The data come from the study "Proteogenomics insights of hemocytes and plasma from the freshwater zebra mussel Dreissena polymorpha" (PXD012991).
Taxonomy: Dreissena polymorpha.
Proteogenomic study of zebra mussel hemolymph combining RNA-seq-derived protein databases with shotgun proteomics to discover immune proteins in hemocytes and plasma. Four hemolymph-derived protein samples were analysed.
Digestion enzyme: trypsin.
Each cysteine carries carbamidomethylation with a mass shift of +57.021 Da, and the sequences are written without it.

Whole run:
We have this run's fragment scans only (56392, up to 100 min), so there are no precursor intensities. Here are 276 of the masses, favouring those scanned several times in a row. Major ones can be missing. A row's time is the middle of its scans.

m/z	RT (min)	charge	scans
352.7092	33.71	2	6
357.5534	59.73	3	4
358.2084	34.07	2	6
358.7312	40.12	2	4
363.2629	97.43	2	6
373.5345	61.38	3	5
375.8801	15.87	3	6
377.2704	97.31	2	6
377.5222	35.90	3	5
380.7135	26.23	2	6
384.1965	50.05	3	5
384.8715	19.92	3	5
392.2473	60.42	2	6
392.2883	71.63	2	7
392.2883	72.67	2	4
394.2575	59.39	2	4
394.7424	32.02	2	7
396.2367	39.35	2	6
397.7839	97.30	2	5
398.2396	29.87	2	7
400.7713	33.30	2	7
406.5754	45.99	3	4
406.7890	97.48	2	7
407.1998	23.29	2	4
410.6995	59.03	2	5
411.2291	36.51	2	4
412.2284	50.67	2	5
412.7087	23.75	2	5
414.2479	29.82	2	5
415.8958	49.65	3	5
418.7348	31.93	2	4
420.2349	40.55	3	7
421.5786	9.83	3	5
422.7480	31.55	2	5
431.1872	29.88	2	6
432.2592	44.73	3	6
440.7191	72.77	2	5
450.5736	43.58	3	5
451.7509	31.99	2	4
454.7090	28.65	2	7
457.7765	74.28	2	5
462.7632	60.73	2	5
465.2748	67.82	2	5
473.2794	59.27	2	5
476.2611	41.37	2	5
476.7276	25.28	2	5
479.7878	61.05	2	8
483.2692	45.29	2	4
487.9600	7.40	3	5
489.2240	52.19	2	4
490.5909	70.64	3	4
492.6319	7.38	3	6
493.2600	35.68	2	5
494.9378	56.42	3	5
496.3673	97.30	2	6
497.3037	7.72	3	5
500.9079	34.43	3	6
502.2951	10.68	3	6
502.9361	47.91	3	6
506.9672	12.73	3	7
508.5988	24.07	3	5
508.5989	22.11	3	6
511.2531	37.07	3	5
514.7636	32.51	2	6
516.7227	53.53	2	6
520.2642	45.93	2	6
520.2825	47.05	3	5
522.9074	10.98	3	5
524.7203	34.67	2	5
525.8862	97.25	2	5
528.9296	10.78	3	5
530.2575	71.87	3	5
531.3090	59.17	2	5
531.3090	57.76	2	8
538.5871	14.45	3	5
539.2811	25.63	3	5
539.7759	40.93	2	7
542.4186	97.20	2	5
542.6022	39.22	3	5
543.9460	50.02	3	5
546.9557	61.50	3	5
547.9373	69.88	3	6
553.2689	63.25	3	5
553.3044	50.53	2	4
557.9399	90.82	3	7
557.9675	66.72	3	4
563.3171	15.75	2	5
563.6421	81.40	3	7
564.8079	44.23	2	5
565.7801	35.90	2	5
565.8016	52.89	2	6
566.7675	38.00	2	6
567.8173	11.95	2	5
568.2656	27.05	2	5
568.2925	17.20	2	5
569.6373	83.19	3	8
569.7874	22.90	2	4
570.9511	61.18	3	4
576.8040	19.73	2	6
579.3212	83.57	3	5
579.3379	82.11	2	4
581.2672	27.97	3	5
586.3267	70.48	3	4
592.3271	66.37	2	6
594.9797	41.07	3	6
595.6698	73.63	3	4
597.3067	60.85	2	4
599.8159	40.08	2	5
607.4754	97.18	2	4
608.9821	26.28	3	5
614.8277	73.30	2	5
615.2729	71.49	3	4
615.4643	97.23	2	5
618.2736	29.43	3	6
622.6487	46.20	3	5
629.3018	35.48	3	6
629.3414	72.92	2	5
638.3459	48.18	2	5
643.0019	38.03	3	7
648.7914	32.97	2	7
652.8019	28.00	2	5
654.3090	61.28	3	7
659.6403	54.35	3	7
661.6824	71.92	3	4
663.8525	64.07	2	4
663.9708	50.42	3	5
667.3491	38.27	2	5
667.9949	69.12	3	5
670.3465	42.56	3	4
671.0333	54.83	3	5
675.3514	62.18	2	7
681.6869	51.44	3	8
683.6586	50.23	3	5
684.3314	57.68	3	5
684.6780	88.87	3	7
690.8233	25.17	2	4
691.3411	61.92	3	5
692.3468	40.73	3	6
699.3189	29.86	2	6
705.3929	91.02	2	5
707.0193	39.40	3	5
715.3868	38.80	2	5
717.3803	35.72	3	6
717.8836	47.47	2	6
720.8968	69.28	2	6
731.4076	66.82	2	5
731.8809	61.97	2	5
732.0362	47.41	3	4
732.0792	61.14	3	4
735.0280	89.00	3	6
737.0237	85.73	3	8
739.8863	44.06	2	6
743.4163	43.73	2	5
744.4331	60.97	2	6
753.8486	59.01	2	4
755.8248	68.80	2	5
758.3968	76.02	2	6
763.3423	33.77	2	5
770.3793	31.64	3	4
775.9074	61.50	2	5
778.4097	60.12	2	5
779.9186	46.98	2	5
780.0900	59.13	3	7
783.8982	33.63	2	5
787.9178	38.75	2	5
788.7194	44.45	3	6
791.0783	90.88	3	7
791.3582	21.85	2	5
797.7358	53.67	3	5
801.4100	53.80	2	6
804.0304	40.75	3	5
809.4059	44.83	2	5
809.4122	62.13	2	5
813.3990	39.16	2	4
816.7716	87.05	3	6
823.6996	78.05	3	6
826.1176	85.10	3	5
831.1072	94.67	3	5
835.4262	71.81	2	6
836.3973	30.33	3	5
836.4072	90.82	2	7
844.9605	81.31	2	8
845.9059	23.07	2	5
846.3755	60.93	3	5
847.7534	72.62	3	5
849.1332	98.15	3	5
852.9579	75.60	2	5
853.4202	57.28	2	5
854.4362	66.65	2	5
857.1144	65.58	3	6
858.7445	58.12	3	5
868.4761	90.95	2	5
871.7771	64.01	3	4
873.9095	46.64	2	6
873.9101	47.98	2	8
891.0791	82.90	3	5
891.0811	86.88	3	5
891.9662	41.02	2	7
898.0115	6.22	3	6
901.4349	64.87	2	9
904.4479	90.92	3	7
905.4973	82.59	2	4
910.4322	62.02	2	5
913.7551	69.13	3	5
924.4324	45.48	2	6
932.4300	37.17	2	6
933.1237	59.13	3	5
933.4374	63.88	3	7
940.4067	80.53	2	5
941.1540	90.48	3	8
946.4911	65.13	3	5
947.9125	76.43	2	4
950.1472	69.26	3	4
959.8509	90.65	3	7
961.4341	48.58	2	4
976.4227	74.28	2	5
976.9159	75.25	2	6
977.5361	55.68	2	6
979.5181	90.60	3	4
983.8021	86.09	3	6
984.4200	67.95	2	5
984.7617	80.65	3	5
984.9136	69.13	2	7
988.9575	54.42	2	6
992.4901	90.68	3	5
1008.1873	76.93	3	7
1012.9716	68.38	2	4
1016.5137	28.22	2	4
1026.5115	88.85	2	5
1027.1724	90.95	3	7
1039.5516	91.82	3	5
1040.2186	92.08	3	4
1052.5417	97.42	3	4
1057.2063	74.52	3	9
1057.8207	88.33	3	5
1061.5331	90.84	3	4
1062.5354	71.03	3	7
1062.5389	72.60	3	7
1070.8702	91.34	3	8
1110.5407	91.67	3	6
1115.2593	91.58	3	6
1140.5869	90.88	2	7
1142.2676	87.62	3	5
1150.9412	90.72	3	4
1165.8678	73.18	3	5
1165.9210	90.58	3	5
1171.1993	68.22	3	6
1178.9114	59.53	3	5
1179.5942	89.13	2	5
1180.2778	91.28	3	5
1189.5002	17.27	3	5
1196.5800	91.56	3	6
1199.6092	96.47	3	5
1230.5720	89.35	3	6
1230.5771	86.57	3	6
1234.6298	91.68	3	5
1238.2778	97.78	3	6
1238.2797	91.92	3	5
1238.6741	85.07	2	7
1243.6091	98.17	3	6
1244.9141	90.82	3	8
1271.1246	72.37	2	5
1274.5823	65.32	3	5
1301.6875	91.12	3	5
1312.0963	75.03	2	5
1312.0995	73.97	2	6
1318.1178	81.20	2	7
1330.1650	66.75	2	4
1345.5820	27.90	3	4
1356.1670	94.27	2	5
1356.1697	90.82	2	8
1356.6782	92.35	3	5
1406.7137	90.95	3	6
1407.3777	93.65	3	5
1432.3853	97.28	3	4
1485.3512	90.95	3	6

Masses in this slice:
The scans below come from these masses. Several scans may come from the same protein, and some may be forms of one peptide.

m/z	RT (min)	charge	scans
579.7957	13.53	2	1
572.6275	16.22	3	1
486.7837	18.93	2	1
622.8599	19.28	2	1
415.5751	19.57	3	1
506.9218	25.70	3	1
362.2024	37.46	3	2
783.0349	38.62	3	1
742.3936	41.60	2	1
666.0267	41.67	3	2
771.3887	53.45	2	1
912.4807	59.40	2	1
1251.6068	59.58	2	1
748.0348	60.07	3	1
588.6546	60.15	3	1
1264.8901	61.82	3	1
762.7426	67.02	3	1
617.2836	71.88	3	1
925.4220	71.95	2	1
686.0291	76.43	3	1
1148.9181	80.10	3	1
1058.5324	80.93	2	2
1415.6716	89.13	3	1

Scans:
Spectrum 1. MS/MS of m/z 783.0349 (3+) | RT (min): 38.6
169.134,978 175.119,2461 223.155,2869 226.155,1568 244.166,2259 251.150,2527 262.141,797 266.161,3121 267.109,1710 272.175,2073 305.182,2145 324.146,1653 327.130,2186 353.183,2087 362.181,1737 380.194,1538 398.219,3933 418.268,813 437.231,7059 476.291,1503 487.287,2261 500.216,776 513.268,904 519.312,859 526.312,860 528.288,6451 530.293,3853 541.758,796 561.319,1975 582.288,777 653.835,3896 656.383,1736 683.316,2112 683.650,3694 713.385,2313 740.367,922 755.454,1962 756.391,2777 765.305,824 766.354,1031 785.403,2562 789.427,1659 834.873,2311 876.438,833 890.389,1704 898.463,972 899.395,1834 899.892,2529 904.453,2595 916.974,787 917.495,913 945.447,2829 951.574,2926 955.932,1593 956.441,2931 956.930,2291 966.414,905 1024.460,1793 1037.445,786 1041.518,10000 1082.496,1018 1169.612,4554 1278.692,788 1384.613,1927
Peptide call: IWHIEHFACAHCHETLGTK
Match probability: 0.99
Protein: LIM zinc-binding domain-containing protein (DPMN_008445, A0A9D4MW54)
Marked peaks: a2 = 272.18, y3 = 305.18, int. HIE-H2O = 362.18, int. HIE = 380.19, y4 = 418.27, b3 = 437.23, y5 = 519.31, y9(2+) = 541.76, y17(3+) = 683.32, y17(3+) 13C = 683.65, y13(2+) = 766.35, y14(2+) = 834.87, y15-H2O(2+) = 890.39, y15(2+) = 899.40, y15(2+) 13C = 899.89, y8 = 945.45, y16(2+) = 955.93, y16(2+) 13C = 956.44, y17(2+) = 1024.46, y9 = 1082.50, y12 = 1384.61

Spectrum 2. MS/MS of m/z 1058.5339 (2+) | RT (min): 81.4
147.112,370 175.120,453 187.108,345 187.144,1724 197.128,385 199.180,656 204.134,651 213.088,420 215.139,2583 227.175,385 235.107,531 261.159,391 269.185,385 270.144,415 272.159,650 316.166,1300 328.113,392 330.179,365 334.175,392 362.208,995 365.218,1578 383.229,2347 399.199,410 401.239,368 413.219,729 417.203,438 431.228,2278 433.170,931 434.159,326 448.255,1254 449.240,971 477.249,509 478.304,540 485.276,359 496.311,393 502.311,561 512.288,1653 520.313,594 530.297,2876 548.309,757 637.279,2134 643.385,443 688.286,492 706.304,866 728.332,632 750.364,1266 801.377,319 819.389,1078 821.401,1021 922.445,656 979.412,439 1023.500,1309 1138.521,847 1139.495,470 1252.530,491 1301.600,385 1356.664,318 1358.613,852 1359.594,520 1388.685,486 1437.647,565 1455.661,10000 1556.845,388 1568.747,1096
Peptide call: TLFSVIPGYDTTAICCLGK
Match probability: 0.90
Protein: Cytosol aminopeptidase (DPMN_167154, A0A9D4IYI9)
Marked peaks: y1 = 147.11, y2-NH3 = 187.11, a2 = 187.14, b2-H2O = 197.13, y2 = 204.13, b2 = 215.14, int. FS = 235.11, int. LF = 261.16, int. FSV-H2O = 316.17, int. FSV = 334.18, b3 = 362.21, b4-H2O = 431.23, int. PGYD = 433.17, b4 = 449.24, y4 = 477.25, a5 = 520.31, b5-H2O = 530.30, b5 = 548.31, y5 = 637.28, b6-H2O = 643.39, y13(2+) = 728.33, y6 = 750.36, y7 = 821.40, y8 = 922.45, y9 = 1023.50, y10 = 1138.52, y12 = 1358.61, y13-H2O = 1437.65, y13 = 1455.66, y14 = 1568.75

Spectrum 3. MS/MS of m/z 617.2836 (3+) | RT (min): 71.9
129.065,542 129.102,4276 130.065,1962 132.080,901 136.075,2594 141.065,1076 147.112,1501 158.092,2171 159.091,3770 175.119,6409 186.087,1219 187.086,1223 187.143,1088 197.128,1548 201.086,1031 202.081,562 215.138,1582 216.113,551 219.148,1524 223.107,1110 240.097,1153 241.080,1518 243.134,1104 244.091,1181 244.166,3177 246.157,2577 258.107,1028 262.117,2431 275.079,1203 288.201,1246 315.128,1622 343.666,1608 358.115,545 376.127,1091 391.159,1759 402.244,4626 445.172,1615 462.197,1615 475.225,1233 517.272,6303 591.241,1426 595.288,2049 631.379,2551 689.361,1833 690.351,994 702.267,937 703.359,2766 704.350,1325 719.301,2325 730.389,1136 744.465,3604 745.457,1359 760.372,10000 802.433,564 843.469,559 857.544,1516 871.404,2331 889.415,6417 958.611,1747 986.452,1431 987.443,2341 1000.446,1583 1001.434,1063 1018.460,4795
Peptide call: FNEAEQIEEGWDNIR
Match probability: 0.99
Protein: Cytosol aminopeptidase (DPMN_167154, A0A9D4IYI9)
Marked peaks: y1-NH3 = 158.09, Imm-W = 159.09, y1 = 175.12, int. EA = 201.09, int. IE-CO = 215.14, int. EQ-H2O = 240.10, int. IE = 243.13, int. NE = 244.09, int. EQ = 258.11, b2 = 262.12, y2 = 288.20, int. NEA = 315.13, y5-NH3(2+) = 343.67, b3 = 391.16, y3 = 402.24, b4-NH3 = 445.17, b4 = 462.20, y4 = 517.27, b5 = 591.24, b6-NH3 = 702.27, y5 = 703.36, b6 = 719.30, y6 = 760.37, y7-H2O = 871.40, y7 = 889.42, y8-H2O = 1000.45, y8-NH3 = 1001.43, y8 = 1018.46

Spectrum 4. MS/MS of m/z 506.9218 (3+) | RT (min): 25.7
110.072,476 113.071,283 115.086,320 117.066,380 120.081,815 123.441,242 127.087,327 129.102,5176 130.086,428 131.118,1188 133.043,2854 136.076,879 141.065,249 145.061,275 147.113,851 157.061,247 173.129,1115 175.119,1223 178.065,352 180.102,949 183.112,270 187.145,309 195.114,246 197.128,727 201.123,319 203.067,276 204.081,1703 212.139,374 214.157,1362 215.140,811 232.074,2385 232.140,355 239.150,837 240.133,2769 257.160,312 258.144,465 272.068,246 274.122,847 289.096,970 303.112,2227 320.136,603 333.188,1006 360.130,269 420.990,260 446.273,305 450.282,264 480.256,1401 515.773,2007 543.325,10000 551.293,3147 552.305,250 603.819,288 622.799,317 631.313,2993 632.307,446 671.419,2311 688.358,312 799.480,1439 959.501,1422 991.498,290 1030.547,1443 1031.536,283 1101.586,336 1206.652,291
Peptide call: GSLCAACQKPITGR
Match probability: 0.99
Protein: LIM zinc-binding domain-containing protein (DPMN_008445, A0A9D4MW54)
Marked peaks: a2 = 117.07, Imm-C(cam) = 133.04, b2 = 145.06, int. SL-CO = 173.13, y1 = 175.12, int. SL-H2O = 183.11, int. IT-CO = 187.15, int. IT-H2O = 197.13, int. SL = 201.12, int. CA-CO = 204.08, int. IT = 215.14, int. CA = 232.07, y2 = 232.14, b3-H2O = 240.13, int. QK = 257.16, b3 = 258.14, int. LC = 274.12, int. CQ = 289.10, int. CAA = 303.11, y3 = 333.19, int. ACQ = 360.13, y4 = 446.27, y8(2+) = 480.26, y9(2+) = 515.77, y5 = 543.33, y10(2+) = 551.29, y11-NH3(2+) = 622.80, y11(2+) = 631.31, y6 = 671.42, y7 = 799.48, y8 = 959.50, y9 = 1030.55, y10 = 1101.59

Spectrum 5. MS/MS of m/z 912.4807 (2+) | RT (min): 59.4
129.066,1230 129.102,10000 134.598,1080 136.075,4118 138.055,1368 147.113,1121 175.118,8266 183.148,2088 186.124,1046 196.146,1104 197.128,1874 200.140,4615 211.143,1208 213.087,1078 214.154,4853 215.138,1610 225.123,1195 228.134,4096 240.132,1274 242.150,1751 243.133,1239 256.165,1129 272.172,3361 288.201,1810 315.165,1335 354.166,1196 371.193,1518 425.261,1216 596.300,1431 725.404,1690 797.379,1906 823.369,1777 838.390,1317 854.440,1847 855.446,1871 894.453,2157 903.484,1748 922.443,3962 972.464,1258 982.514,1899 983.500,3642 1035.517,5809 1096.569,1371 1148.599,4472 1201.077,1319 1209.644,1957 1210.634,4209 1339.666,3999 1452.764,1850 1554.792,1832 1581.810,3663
Peptide call: QIELENLQ[Deamidated]EQATHLR picked at isotope +1
Match probability: 0.85
Protein: Uncharacterized protein (DPMN_167854, A0A9D4F0Z7)
Marked peaks: y1 = 175.12, a2 = 214.15, b2-NH3 = 225.12, b2 = 242.15, y2 = 288.20, b3-NH3 = 354.17, b3 = 371.19, y3 = 425.26, b5-NH3 = 596.30, y6 = 725.40, y7 = 854.44, y7 13C = 855.45, y8 = 983.50, y9 = 1096.57, y10 = 1210.63, y11 = 1339.67, y12 = 1452.76, y13 = 1581.81

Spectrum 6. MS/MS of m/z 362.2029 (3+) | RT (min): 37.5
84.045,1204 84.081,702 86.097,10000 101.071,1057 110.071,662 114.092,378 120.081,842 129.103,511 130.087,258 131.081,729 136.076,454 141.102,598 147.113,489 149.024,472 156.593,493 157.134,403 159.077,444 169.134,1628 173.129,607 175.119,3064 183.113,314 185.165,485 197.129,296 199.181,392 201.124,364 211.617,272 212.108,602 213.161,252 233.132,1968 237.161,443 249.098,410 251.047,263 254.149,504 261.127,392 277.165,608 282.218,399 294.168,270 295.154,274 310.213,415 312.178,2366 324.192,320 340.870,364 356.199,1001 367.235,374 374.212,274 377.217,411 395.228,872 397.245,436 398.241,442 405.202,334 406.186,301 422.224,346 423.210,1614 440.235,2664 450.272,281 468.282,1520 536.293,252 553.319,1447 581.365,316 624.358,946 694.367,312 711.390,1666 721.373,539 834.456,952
Peptide call: VTMSLIQHR
Match probability: 0.99
Protein: 26S proteasome non-ATPase regulatory subunit 1/RPN2 N-terminal domain-containing protein (DPMN_138149, A0A9D4G390)
Marked peaks: Imm-Q-NH3 = 84.05, Imm-L/I = 86.10, Imm-Q = 101.07, Imm-H = 110.07, y2(2+) = 156.59, a2 = 173.13, y1 = 175.12, b2-H2O = 183.11, b2 = 201.12, y3-NH3(2+) = 212.11, y4(2+) = 277.17, y2-H2O = 294.17, y2-NH3 = 295.15, y2 = 312.18, precursor-H2O(3+) = 356.20, y6(2+) = 377.22, y3-H2O = 422.22, y3-NH3 = 423.21, y3 = 440.24, y4-NH3 = 536.29, y4 = 553.32

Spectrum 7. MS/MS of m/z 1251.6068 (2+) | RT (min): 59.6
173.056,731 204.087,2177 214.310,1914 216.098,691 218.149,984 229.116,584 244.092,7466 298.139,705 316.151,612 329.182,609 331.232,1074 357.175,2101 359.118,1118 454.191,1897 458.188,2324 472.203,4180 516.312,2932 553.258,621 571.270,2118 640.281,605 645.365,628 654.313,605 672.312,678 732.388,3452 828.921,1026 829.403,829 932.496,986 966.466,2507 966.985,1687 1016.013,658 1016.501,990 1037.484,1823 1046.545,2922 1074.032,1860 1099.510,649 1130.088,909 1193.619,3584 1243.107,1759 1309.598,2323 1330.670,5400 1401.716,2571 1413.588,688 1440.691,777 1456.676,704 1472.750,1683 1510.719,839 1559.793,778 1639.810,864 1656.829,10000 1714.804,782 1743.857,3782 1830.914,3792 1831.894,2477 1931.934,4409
Peptide call: DGAIDVTSSPSAAHFNSLSEGQLAK
Match probability: 0.99
Protein: Cytosol aminopeptidase (DPMN_167154, A0A9D4IYI9)
Marked peaks: b2 = 173.06, a3 = 216.10, y2 = 218.15, int. ID = 229.12, b3 = 244.09, int. DVT-H2O = 298.14, int. DVT = 316.15, a4 = 329.18, y3 = 331.23, b4 = 357.18, b5-H2O = 454.19, b5 = 472.20, y5 = 516.31, b6-H2O = 553.26, b6 = 571.27, y6 = 645.37, b7-H2O = 654.31, b7 = 672.31, y7 = 732.39, y16(2+) = 828.92, y9 = 932.50, y19(2+) = 966.47, y20(2+) = 1016.01, y10 = 1046.55, y11 = 1193.62, precursor-NH3(2+) = 1243.11, b14 = 1309.60, y12 = 1330.67, y13 = 1401.72, b15 = 1456.68, y14 = 1472.75, y15 = 1559.79, y16-NH3 = 1639.81, y16 = 1656.83, y17 = 1743.86, y18 = 1830.91, y19 = 1931.93

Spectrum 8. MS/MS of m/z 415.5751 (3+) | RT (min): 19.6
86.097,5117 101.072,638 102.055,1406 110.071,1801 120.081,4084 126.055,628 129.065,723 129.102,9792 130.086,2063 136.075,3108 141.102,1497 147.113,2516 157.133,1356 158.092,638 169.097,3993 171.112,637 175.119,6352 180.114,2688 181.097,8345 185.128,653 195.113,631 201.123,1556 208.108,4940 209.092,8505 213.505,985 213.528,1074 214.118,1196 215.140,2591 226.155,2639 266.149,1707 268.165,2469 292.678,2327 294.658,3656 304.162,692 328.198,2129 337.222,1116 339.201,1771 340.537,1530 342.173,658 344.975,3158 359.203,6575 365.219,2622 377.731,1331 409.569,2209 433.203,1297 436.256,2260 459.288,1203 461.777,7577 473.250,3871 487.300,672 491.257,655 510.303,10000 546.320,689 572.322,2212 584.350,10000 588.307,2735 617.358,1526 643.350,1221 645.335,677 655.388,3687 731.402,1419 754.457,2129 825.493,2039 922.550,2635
Peptide call: QPPPAVAPKPSR
Match probability: 0.99
Protein: LIM zinc-binding domain-containing protein (DPMN_008445, A0A9D4MW54)
Marked peaks: a1 = 101.07, int. PA-CO = 141.10, y1-NH3 = 158.09, int. PA = 169.10, int. AV = 171.11, y1 = 175.12, int. PP = 195.11, b2-H2O = 208.11, b2-NH3 = 209.09, int. PK = 226.16, int. PPA = 266.15, int. PAV = 268.17, y5(2+) = 292.68, y6(2+) = 328.20, int. PAVA = 339.20, y10(3+) = 340.54, y3-NH3 = 342.17, y3 = 359.20, int. PPAV = 365.22, y7(2+) = 377.73, precursor-H2O(3+) = 409.57, int. PPAVA = 436.26, y9(2+) = 461.78, b5-H2O = 473.25, y4 = 487.30, b5 = 491.26, y10(2+) = 510.30, b6-H2O = 572.32, y5 = 584.35, b7-H2O = 643.35, y6 = 655.39, y7 = 754.46, y8 = 825.49, y9 = 922.55

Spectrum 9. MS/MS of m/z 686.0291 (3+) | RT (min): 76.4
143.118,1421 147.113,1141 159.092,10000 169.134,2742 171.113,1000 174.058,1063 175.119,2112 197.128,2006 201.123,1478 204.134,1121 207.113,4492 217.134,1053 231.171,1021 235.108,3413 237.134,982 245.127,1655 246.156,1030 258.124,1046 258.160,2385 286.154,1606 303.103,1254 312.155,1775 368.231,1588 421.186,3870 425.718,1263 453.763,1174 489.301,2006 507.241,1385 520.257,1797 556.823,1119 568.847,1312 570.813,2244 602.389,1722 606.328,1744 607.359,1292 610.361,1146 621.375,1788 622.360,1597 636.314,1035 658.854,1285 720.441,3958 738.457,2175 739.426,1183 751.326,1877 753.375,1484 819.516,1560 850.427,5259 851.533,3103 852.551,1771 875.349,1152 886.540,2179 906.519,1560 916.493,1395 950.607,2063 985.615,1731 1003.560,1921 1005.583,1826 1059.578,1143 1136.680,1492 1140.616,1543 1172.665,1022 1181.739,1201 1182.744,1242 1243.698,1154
Peptide call: GLCAACNQPVVGQVITALGK
Match probability: 0.90
Protein: LIM zinc-binding domain-containing protein (DPMN_008445, A0A9D4MW54)
Marked peaks: a2 = 143.12, y1 = 147.11, b2 = 171.11, y2 = 204.13, y5 = 489.30, y6 = 602.39, b8 = 875.35, y9 = 886.54, y10 = 985.62, y12 = 1181.74, y12 13C = 1182.74

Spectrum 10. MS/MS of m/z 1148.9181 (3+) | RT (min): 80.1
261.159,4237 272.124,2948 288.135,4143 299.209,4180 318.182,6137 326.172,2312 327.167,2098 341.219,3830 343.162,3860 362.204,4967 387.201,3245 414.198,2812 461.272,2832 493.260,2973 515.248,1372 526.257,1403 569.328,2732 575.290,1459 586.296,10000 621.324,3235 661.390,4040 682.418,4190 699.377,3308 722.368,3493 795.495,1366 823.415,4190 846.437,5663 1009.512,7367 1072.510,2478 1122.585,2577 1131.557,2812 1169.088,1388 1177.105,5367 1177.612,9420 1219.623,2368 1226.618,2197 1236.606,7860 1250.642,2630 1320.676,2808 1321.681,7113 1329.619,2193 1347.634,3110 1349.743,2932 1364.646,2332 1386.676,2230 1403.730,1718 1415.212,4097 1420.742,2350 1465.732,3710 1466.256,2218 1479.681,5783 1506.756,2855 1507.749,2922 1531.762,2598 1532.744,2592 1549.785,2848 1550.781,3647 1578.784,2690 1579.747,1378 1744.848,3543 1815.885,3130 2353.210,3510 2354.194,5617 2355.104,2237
Peptide call: INILDILKPAEEVESNSVDQSPTQTTGASSTAK picked at isotope +1
Match probability: 0.80
Alternatives: INILDILKPAEEVESN[Deamidated]SVDQSPTQTTGASSTAK (0.05)
Deamidation and a 13C precursor both add about 1 Da.
Protein: GA-binding protein alpha chain (DPMN_076562, A0A9D3YML2)
Marked peaks, taking the likeliest candidate: int. PTQ = 327.17, b3 = 341.22, int. VDQ = 343.16, int. QSPT = 414.20, y5 = 493.26, b5 = 569.33, y12(2+) = 575.29, y7 = 621.32, b6 = 682.42, y8 = 722.37, b7 = 795.50, y9 = 823.42, y12-H2O = 1131.56, y13 = 1236.61, y14-NH3 = 1347.63, b12 = 1349.74, y14 = 1364.65, y15 = 1479.68, y16 = 1578.78

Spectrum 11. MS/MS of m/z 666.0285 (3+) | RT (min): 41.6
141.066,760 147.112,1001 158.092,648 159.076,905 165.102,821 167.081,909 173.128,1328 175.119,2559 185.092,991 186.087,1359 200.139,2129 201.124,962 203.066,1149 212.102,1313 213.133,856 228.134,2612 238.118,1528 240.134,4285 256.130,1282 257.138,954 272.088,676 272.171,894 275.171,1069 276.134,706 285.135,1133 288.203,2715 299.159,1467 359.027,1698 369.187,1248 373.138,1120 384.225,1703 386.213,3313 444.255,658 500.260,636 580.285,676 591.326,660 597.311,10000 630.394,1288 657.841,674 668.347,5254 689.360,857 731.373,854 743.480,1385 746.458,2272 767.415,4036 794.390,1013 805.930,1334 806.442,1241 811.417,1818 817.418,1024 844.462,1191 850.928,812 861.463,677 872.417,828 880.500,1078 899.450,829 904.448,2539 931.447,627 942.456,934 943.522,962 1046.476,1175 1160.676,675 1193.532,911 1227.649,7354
Peptide call: GTVQPSAKPSYLVAPNPGGR
Match probability: 0.90
Protein: LIM zinc-binding domain-containing protein (DPMN_008445, A0A9D4MW54)
Marked peaks: b2-H2O = 141.07, y1-NH3 = 158.09, b2 = 159.08, int. PS-H2O = 167.08, int. TV-CO = 173.13, y1 = 175.12, int. PS = 185.09, int. AK = 200.14, int. TV = 201.12, int. PN = 212.10, int. VQ = 228.13, int. PSA-H2O = 238.12, b3-H2O = 240.13, int. PSA = 256.13, y6(2+) = 299.16, y4-NH3 = 369.19, int. PSAK = 384.23, y4 = 386.21, y5 = 500.26, y6-NH3 = 580.29, y6 = 597.31, y7 = 668.35, y8 = 767.42, b16(2+) = 805.93, y9 = 880.50, y12 = 1227.65

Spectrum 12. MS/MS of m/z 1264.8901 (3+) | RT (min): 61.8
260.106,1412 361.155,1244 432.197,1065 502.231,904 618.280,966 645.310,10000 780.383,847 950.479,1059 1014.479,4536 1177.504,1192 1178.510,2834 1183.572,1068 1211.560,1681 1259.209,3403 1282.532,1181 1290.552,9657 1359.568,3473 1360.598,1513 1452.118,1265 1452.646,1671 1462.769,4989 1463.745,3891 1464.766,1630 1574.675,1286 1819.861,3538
Peptide call: CVTALNQTWHPEHFFCAQCGRPFGEDGFHER picked at isotope +2
Match probability: 0.60
Protein: LIM zinc-binding domain-containing protein (DPMN_008445, A0A9D4MW54), if the peptide is right
Marked peaks: b2 = 260.11, b3 = 361.16, y5 = 645.31, y19(2+) = 1177.50, a10 = 1183.57, b10 = 1211.56, y21(2+) = 1290.55, y23(2+) = 1452.12

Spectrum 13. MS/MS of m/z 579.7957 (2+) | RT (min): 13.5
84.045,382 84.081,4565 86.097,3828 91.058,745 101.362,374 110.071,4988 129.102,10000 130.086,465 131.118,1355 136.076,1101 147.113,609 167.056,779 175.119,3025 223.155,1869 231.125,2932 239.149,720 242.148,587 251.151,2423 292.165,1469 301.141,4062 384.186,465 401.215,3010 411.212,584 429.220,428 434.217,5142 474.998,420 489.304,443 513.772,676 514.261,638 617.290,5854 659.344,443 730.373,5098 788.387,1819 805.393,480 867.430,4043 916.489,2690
Peptide call: YKHLSEPER
Match probability: 0.90
Protein: 26S proteasome non-ATPase regulatory subunit 1/RPN2 N-terminal domain-containing protein (DPMN_138149, A0A9D4G390)
Marked peaks: Imm-E-H2O = 84.05, Imm-K-NH3 = 84.08, Imm-L/I = 86.10, Imm-H = 110.07, Imm-Y = 136.08, y1 = 175.12, int. HL-CO = 223.16, int. HL = 251.15, b2 = 292.17, y3-NH3 = 384.19, y3 = 401.22, b3-H2O = 411.21, b3 = 429.22, y7(2+) = 434.22, y5 = 617.29, y6 = 730.37, y7 = 867.43

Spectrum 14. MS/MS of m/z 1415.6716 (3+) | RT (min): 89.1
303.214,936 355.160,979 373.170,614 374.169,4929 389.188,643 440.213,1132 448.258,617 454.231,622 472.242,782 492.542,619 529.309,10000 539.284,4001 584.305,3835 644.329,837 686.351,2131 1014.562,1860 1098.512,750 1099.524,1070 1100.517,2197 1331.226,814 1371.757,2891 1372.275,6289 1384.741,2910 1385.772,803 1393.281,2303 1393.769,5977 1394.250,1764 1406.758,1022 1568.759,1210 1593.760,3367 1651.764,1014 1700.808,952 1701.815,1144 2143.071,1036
Peptide call: SVGEVELEVDPCLMAEAAAEGGYLALFEYDELKDPEKR picked at isotope +2
Match probability: 0.90
Protein: Cytosol aminopeptidase (DPMN_167154, A0A9D4IYI9)
Marked peaks: y2 = 303.21, b4-H2O = 355.16, b4 = 373.17, b5-H2O = 454.23, b5 = 472.24, y4 = 529.31, y8 = 1014.56, y12 = 1568.76, y28(2+) = 1593.76, y30(2+) = 1700.81, y18 = 2143.07

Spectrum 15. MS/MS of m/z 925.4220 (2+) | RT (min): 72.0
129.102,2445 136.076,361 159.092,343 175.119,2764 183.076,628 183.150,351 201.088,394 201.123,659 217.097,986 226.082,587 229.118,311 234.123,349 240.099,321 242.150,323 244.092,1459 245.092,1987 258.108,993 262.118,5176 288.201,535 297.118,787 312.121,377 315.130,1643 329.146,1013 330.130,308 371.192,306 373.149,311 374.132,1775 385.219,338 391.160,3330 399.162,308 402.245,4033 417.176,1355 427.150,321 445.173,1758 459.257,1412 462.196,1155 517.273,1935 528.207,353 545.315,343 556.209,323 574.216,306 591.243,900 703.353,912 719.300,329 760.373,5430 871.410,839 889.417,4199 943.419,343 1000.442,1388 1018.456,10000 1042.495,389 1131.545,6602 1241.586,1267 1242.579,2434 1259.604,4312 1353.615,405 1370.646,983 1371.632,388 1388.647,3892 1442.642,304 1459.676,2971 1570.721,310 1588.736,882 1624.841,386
The same neutral mass as scan 3, at another charge and at about the same time. Recurring here: scan 3's y1, y2, y3, y4, y5, y6, y7 and y8.
Peptide call: FNEAEQIEEGWDNIR
Match probability: 0.99
Protein: Cytosol aminopeptidase (DPMN_167154, A0A9D4IYI9)
Marked peaks: Imm-W = 159.09, y1 = 175.12, int. EA-H2O = 183.08, int. EA = 201.09, int. NE-H2O = 226.08, a2 = 234.12, int. EQ-H2O = 240.10, int. QI = 242.15, int. NE = 244.09, b2-NH3 = 245.09, int. EQ = 258.11, b2 = 262.12, y2 = 288.20, int. NEA-H2O = 297.12, int. EAE-H2O = 312.12, int. NEA = 315.13, int. AEQ = 329.15, int. EAE = 330.13, int. EQI = 371.19, b3-H2O = 373.15, b3-NH3 = 374.13, y3-NH3 = 385.22, b3 = 391.16, y3 = 402.25, b4-NH3 = 445.17, b4 = 462.20, y4 = 517.27, b5-NH3 = 574.22, b5 = 591.24, y5 = 703.35, b6 = 719.30, y6 = 760.37, y7-H2O = 871.41, y7 = 889.42, b8-H2O = 943.42, y8-H2O = 1000.44, y8 = 1018.46, y9 = 1131.55, y10-H2O = 1241.59, y10-NH3 = 1242.58, y10 = 1259.60, y11-H2O = 1370.65, y11-NH3 = 1371.63, y11 = 1388.65, y12-NH3 = 1442.64, y12 = 1459.68, y13-H2O = 1570.72, y13 = 1588.74

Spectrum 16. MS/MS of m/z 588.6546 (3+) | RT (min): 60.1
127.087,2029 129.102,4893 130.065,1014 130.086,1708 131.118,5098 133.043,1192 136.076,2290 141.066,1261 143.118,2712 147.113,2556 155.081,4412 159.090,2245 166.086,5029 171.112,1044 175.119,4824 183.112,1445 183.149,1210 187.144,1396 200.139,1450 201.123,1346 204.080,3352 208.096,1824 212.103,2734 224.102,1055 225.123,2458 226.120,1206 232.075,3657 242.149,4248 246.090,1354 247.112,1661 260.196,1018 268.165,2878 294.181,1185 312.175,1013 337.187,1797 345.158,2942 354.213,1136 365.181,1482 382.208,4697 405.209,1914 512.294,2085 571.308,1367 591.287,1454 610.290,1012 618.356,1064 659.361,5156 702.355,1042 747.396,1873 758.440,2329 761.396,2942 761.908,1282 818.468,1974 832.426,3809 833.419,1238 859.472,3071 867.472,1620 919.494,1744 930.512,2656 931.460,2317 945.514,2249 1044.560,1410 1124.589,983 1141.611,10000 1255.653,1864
Peptide call: LQPGLNPNATVFSLHR
Match probability: 0.99
Protein: HTH La-type RNA-binding domain-containing protein (DPMN_185403, A0A9D4I8P4)
Marked peaks: y1 = 175.12, b2-NH3 = 225.12, b2 = 242.15, int. PGL = 268.17, y2 = 312.18, int. PGLN = 382.21, y4 = 512.29, y10(2+) = 571.31, y5 = 659.36, y14(2+) = 761.91, y7 = 859.47, y8 = 930.51, y9 = 1044.56, y10-NH3 = 1124.59, y10 = 1141.61, y11 = 1255.65

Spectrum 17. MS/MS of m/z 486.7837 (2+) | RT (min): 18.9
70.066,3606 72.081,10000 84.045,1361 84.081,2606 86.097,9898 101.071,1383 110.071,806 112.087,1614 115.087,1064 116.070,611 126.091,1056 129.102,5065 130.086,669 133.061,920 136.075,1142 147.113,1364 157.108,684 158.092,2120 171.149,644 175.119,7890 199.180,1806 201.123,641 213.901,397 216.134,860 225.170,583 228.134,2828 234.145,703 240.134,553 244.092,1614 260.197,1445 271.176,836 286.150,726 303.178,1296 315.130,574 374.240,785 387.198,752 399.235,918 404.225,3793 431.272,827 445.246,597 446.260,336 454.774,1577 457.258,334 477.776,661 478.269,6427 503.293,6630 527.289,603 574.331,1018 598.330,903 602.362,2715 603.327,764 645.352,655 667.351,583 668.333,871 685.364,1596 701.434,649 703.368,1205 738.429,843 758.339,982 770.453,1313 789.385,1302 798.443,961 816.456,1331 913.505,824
Peptide call: RLEQASLR
Match probability: 0.99
Protein: Uncharacterized protein (DPMN_186670, A0A9D4DQ24)
Marked peaks: Imm-E-H2O = 84.05, Imm-L/I = 86.10, Imm-Q = 101.07, Imm-R-NH3 = 112.09, y1-H2O = 157.11, y1-NH3 = 158.09, y1 = 175.12, y2-NH3 = 271.18, b3 = 399.24, precursor-H2O(2+) = 477.78, precursor-NH3(2+) = 478.27, b4 = 527.29, y5 = 574.33, b5 = 598.33, b6-H2O = 667.35, b6-NH3 = 668.33, b6 = 685.36, y6 = 703.37, a7 = 770.45, b7 = 798.44, y7 = 816.46
Apparently also in the isolation window: SKDQQGNVVVTGAR, charge 3, m/z 486.93; its peaks: b2 = 216.13, y3 = 303.18, y4 = 404.23, y5 = 503.29, y6 = 602.36, y7 = 701.43, b7 = 758.34

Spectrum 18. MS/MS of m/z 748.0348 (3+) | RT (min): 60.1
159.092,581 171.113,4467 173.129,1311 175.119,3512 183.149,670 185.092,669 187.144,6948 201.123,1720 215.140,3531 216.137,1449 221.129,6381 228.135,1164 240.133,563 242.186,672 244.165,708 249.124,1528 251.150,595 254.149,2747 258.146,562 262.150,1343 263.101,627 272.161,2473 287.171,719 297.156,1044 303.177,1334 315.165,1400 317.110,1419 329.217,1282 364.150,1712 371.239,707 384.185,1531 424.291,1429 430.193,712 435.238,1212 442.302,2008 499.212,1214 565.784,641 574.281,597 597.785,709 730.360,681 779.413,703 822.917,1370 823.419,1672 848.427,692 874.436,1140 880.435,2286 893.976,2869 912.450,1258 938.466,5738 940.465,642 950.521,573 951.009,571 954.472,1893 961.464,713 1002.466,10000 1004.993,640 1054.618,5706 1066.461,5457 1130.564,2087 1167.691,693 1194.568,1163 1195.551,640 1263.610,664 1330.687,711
Peptide call: GITFDSGGISIKPSANM[Oxidation]DLM[Oxidation]R
Match probability: 0.90
Protein: Cytosol aminopeptidase (DPMN_167154, A0A9D4IYI9)
Marked peaks: b2 = 171.11, y1 = 175.12, int. GGI = 228.14, int. GIS-H2O = 240.13, a3 = 244.17, b3-H2O = 254.15, int. GIS = 258.15, b3 = 272.16, int. SGGI = 315.17, int. DSGG = 317.11, int. SIK = 329.22, int. TFD = 364.15, y3-CH4SO = 371.24, y3 = 435.24, int. ISIK = 442.30, y10-CH4SO(2+) = 565.78, y10(2+) = 597.79, b9 = 848.43, y17-CH4SO(2+) = 880.44, y17(2+) = 912.45, y9-CH4SO = 1002.47, y9 = 1066.46, y10-CH4SO = 1130.56, y10 = 1194.57, y12-CH4SO = 1330.69

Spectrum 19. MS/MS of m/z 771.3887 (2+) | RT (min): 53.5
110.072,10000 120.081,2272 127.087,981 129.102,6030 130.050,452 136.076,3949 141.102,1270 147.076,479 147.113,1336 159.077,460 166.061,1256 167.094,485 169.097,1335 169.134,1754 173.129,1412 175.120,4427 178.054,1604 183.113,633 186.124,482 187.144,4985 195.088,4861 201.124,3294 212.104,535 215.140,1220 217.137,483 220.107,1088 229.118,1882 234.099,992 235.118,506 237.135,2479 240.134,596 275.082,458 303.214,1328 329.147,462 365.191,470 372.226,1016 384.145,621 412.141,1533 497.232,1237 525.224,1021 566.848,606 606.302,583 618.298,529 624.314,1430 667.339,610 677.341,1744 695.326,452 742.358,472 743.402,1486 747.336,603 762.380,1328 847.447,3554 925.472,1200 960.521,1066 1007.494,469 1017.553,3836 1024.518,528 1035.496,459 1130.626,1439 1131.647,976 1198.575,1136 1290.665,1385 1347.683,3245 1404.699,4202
Peptide call: HGGCLGLGLAAMGTAR
Match probability: 0.99
Protein: 26S proteasome non-ATPase regulatory subunit 1/RPN2 N-terminal domain-containing protein (DPMN_138149, A0A9D4G390)
Marked peaks: Imm-H = 110.07, int. GT = 159.08, a2 = 167.09, y1 = 175.12, b2 = 195.09, b3-H2O = 234.10, int. GGC = 275.08, a4 = 384.15, b4 = 412.14, a5 = 497.23, b5 = 525.22, y6 = 606.30, a7 = 667.34, y7 = 677.34, b7 = 695.33, precursor-H2O(2+) = 762.38, y9 = 847.45, y10 = 960.52, b11 = 1007.49, y11 = 1017.55, y12 = 1130.63, y13 = 1290.67, y14 = 1347.68, y15 = 1404.70

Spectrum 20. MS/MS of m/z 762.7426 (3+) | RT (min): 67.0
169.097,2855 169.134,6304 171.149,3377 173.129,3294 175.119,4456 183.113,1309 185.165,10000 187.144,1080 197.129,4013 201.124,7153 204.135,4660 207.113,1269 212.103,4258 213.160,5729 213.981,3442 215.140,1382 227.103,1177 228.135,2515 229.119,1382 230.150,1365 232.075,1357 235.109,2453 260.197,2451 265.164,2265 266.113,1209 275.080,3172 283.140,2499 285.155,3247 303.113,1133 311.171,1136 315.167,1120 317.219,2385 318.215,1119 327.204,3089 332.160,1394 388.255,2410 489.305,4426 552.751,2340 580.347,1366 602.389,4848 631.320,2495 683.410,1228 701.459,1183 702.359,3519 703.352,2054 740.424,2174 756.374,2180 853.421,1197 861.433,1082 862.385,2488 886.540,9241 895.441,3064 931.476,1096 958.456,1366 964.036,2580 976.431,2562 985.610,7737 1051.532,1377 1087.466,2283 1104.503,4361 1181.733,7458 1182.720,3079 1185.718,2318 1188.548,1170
Peptide call: TKGLCAACNQPVVGQVITALGK picked at isotope +1
Match probability: 0.99
Protein: LIM zinc-binding domain-containing protein (DPMN_008445, A0A9D4MW54)
Marked peaks: y2 = 204.14, b2 = 230.15, int. VGQ = 285.16, int. CAA = 303.11, y3 = 317.22, y4 = 388.26, y5 = 489.31, b10(2+) = 552.75, int. PVVGQV = 580.35, y6 = 602.39, b6 = 631.32, y7 = 701.46, b7 = 702.36, b8 = 862.39, y9 = 886.54, b9 = 976.43, y10 = 985.61, b10-NH3 = 1087.47, b10 = 1104.50, y12 = 1181.73

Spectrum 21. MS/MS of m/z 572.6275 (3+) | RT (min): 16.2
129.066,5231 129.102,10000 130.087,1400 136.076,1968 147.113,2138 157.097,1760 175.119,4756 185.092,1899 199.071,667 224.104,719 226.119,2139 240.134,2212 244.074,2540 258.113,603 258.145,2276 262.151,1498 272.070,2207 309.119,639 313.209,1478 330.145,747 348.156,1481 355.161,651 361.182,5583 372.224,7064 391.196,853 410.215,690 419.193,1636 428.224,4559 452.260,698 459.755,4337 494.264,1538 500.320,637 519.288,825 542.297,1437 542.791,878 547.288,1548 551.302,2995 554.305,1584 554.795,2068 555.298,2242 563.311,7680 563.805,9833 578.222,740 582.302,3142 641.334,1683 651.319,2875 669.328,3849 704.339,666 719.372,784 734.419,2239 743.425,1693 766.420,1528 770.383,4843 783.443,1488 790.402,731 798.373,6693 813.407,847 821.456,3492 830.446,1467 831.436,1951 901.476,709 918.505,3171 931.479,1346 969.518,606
Peptide call: RSPSPGSEPSYAKPQK
Match probability: 0.99
Protein: LIM zinc-binding domain-containing protein (DPMN_008445, A0A9D4MW54)
Marked peaks: y1-H2O = 129.10, y1-NH3 = 130.09, Imm-Y = 136.08, y1 = 147.11, y2-NH3 = 258.15, int. PSY-H2O = 330.15, int. PSY = 348.16, y3 = 372.22, b4-H2O = 410.22, int. PSYA = 419.19, b4 = 428.22, y8(2+) = 459.76, y4 = 500.32, int. PSYAK = 547.29, a6 = 554.31, b6 = 582.30, a7 = 641.33, b7-H2O = 651.32, b7 = 669.33, y6 = 734.42, a8 = 770.38, b8 = 798.37, y7 = 821.46, y8-NH3 = 901.48, y8 = 918.51

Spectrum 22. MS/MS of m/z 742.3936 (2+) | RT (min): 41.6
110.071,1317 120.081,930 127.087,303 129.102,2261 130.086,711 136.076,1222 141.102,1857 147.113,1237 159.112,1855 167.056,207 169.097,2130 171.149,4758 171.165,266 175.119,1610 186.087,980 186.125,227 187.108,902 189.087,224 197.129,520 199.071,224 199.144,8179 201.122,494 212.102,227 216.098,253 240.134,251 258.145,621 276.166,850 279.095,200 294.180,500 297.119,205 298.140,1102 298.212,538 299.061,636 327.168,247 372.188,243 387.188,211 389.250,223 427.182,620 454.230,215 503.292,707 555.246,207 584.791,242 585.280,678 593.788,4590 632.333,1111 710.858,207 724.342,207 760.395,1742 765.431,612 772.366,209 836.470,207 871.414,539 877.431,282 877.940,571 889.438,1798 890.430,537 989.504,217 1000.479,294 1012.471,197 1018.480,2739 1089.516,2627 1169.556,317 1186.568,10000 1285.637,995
Peptide call: VVVPAEEQENITR
Match probability: 0.99
Protein: GA-binding protein alpha chain (DPMN_076562, A0A9D3YML2)
Marked peaks: int. PA-CO = 141.10, int. PA = 169.10, a2 = 171.15, y1 = 175.12, int. VP = 197.13, b2 = 199.14, y2 = 276.17, int. PAE = 298.14, b3 = 298.21, y6-NH3(2+) = 372.19, y3 = 389.25, int. PAEE = 427.18, y4 = 503.29, y10-NH3(2+) = 585.28, y10(2+) = 593.79, y5 = 632.33, y6 = 760.40, y7 = 889.44, y8 = 1018.48, y9 = 1089.52, y10 = 1186.57, y11 = 1285.64

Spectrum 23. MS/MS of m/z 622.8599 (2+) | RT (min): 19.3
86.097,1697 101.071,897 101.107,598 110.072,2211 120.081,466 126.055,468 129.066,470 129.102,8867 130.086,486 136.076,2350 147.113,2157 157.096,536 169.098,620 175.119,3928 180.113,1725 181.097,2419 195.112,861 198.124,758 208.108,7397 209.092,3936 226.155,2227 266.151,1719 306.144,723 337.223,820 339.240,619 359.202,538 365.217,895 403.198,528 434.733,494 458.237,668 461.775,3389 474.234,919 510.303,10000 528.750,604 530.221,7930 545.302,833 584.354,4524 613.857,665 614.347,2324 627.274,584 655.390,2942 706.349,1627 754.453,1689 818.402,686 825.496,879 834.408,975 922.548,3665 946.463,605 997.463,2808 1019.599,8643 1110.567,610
Same neutral mass as scan 8, at another charge and at about the same time. The peaks in common include scan 8's y3, y5, y6, y7, y8, y9, y9(2+) and y10(2+).
Peptide call: QPPPAVAPKPSR
Match probability: 0.99
Protein: LIM zinc-binding domain-containing protein (DPMN_008445, A0A9D4MW54)
Marked peaks: a1 = 101.07, Imm-K = 101.11, int. PA = 169.10, y1 = 175.12, int. PP = 195.11, a2 = 198.12, b2-H2O = 208.11, b2-NH3 = 209.09, int. PK = 226.16, int. PPA = 266.15, b3-NH3 = 306.14, y3 = 359.20, int. PPAV = 365.22, b4-NH3 = 403.20, y9(2+) = 461.78, b5-NH3 = 474.23, y10(2+) = 510.30, y5 = 584.35, precursor-H2O(2+) = 613.86, precursor-NH3(2+) = 614.35, y6 = 655.39, y7 = 754.45, y8 = 825.50, y9 = 922.55, y10 = 1019.60
Apparently also in the isolation window: REEDPKIYQSNTTQR, charge 3, m/z 622.31; its peaks: b4 = 530.22, b5 = 627.27, y6 = 706.35, y7 = 834.41, y8 = 997.46

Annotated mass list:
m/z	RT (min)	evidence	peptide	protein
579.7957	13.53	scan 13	YKHLSEPER	26S proteasome non-ATPase regulatory subunit 1/RPN2 N-terminal domain-containing protein (A0A9D4G390)
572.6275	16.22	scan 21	RSPSPGSEPSYAKPQK	LIM zinc-binding domain-containing protein (A0A9D4MW54)
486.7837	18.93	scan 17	RLEQASLR	Uncharacterized protein (A0A9D4DQ24)
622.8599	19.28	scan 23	QPPPAVAPKPSR	LIM zinc-binding domain-containing protein (A0A9D4MW54)
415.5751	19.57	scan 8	QPPPAVAPKPSR	LIM zinc-binding domain-containing protein (A0A9D4MW54)
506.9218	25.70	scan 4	GSLCAACQKPITGR	LIM zinc-binding domain-containing protein (A0A9D4MW54)
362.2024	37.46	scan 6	VTMSLIQHR	26S proteasome non-ATPase regulatory subunit 1/RPN2 N-terminal domain-containing protein (A0A9D4G390)
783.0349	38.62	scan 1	IWHIEHFACAHCHETLGTK	LIM zinc-binding domain-containing protein (A0A9D4MW54)
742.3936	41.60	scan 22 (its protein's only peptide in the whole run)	VVVPAEEQENITR	GA-binding protein alpha chain (A0A9D3YML2) (rests on one peptide)
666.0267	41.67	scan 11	GTVQPSAKPSYLVAPNPGGR	LIM zinc-binding domain-containing protein (A0A9D4MW54)
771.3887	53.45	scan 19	HGGCLGLGLAAMGTAR	26S proteasome non-ATPase regulatory subunit 1/RPN2 N-terminal domain-containing protein (A0A9D4G390)
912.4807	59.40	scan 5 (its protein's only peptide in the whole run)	QIELENLQ[Deamidated]EQATHLR picked at isotope +1	Uncharacterized protein (A0A9D4F0Z7) (rests on one peptide)
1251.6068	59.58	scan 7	DGAIDVTSSPSAAHFNSLSEGQLAK	Cytosol aminopeptidase (A0A9D4IYI9)
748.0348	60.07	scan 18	GITFDSGGISIKPSANM[Oxidation]DLM[Oxidation]R	Cytosol aminopeptidase (A0A9D4IYI9)
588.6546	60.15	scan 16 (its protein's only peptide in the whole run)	LQPGLNPNATVFSLHR	HTH La-type RNA-binding domain-containing protein (A0A9D4I8P4) (rests on one peptide)
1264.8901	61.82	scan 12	CVTALNQTWHPEHFFCAQCGRPFGEDGFHER picked at isotope +2 (uncertain)	LIM zinc-binding domain-containing protein (A0A9D4MW54), if the peptide is right
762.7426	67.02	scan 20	TKGLCAACNQPVVGQVITALGK picked at isotope +1	LIM zinc-binding domain-containing protein (A0A9D4MW54)
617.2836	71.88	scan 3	FNEAEQIEEGWDNIR	Cytosol aminopeptidase (A0A9D4IYI9)
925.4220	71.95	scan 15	FNEAEQIEEGWDNIR	Cytosol aminopeptidase (A0A9D4IYI9)
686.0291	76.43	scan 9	GLCAACNQPVVGQVITALGK	LIM zinc-binding domain-containing protein (A0A9D4MW54)
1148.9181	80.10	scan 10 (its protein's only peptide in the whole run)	INILDILKPAEEVESNSVDQSPTQTTGASSTAK picked at isotope +1 (uncertain)	GA-binding protein alpha chain (A0A9D3YML2) (rests on one peptide)
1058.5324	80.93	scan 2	TLFSVIPGYDTTAICCLGK	Cytosol aminopeptidase (A0A9D4IYI9)
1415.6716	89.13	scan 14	SVGEVELEVDPCLMAEAAAEGGYLALFEYDELKDPEKR picked at isotope +2	Cytosol aminopeptidase (A0A9D4IYI9)

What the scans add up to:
- Scans 1, 4, 8, 9, 11, 20, 21 and 23: 7 peptides of LIM zinc-binding domain-containing protein (DPMN_008445, A0A9D4MW54). These scans cover residues 55-74, 236-247, 338-353, 406-446 and 584-597 of its 643 residues. Scan 12 may belong here too.
- Scans 2, 3, 7, 14, 15 and 18: 5 peptides of Cytosol aminopeptidase (DPMN_167154, A0A9D4IYI9). These scans cover residues 16-40, 56-74, 79-93, 105-142 and 266-286 of its 505 residues.
- Scans 6, 13 and 19: 3 peptides of 26S proteasome non-ATPase regulatory subunit 1/RPN2 N-terminal domain-containing protein (DPMN_138149, A0A9D4G390). These scans cover residues 184-192, 324-332 and 491-506 of its 622 residues.
- Scans 10 and 22: 2 peptides of GA-binding protein alpha chain (DPMN_076562, A0A9D3YML2). These scans cover residues 190-235 of its 509 residues.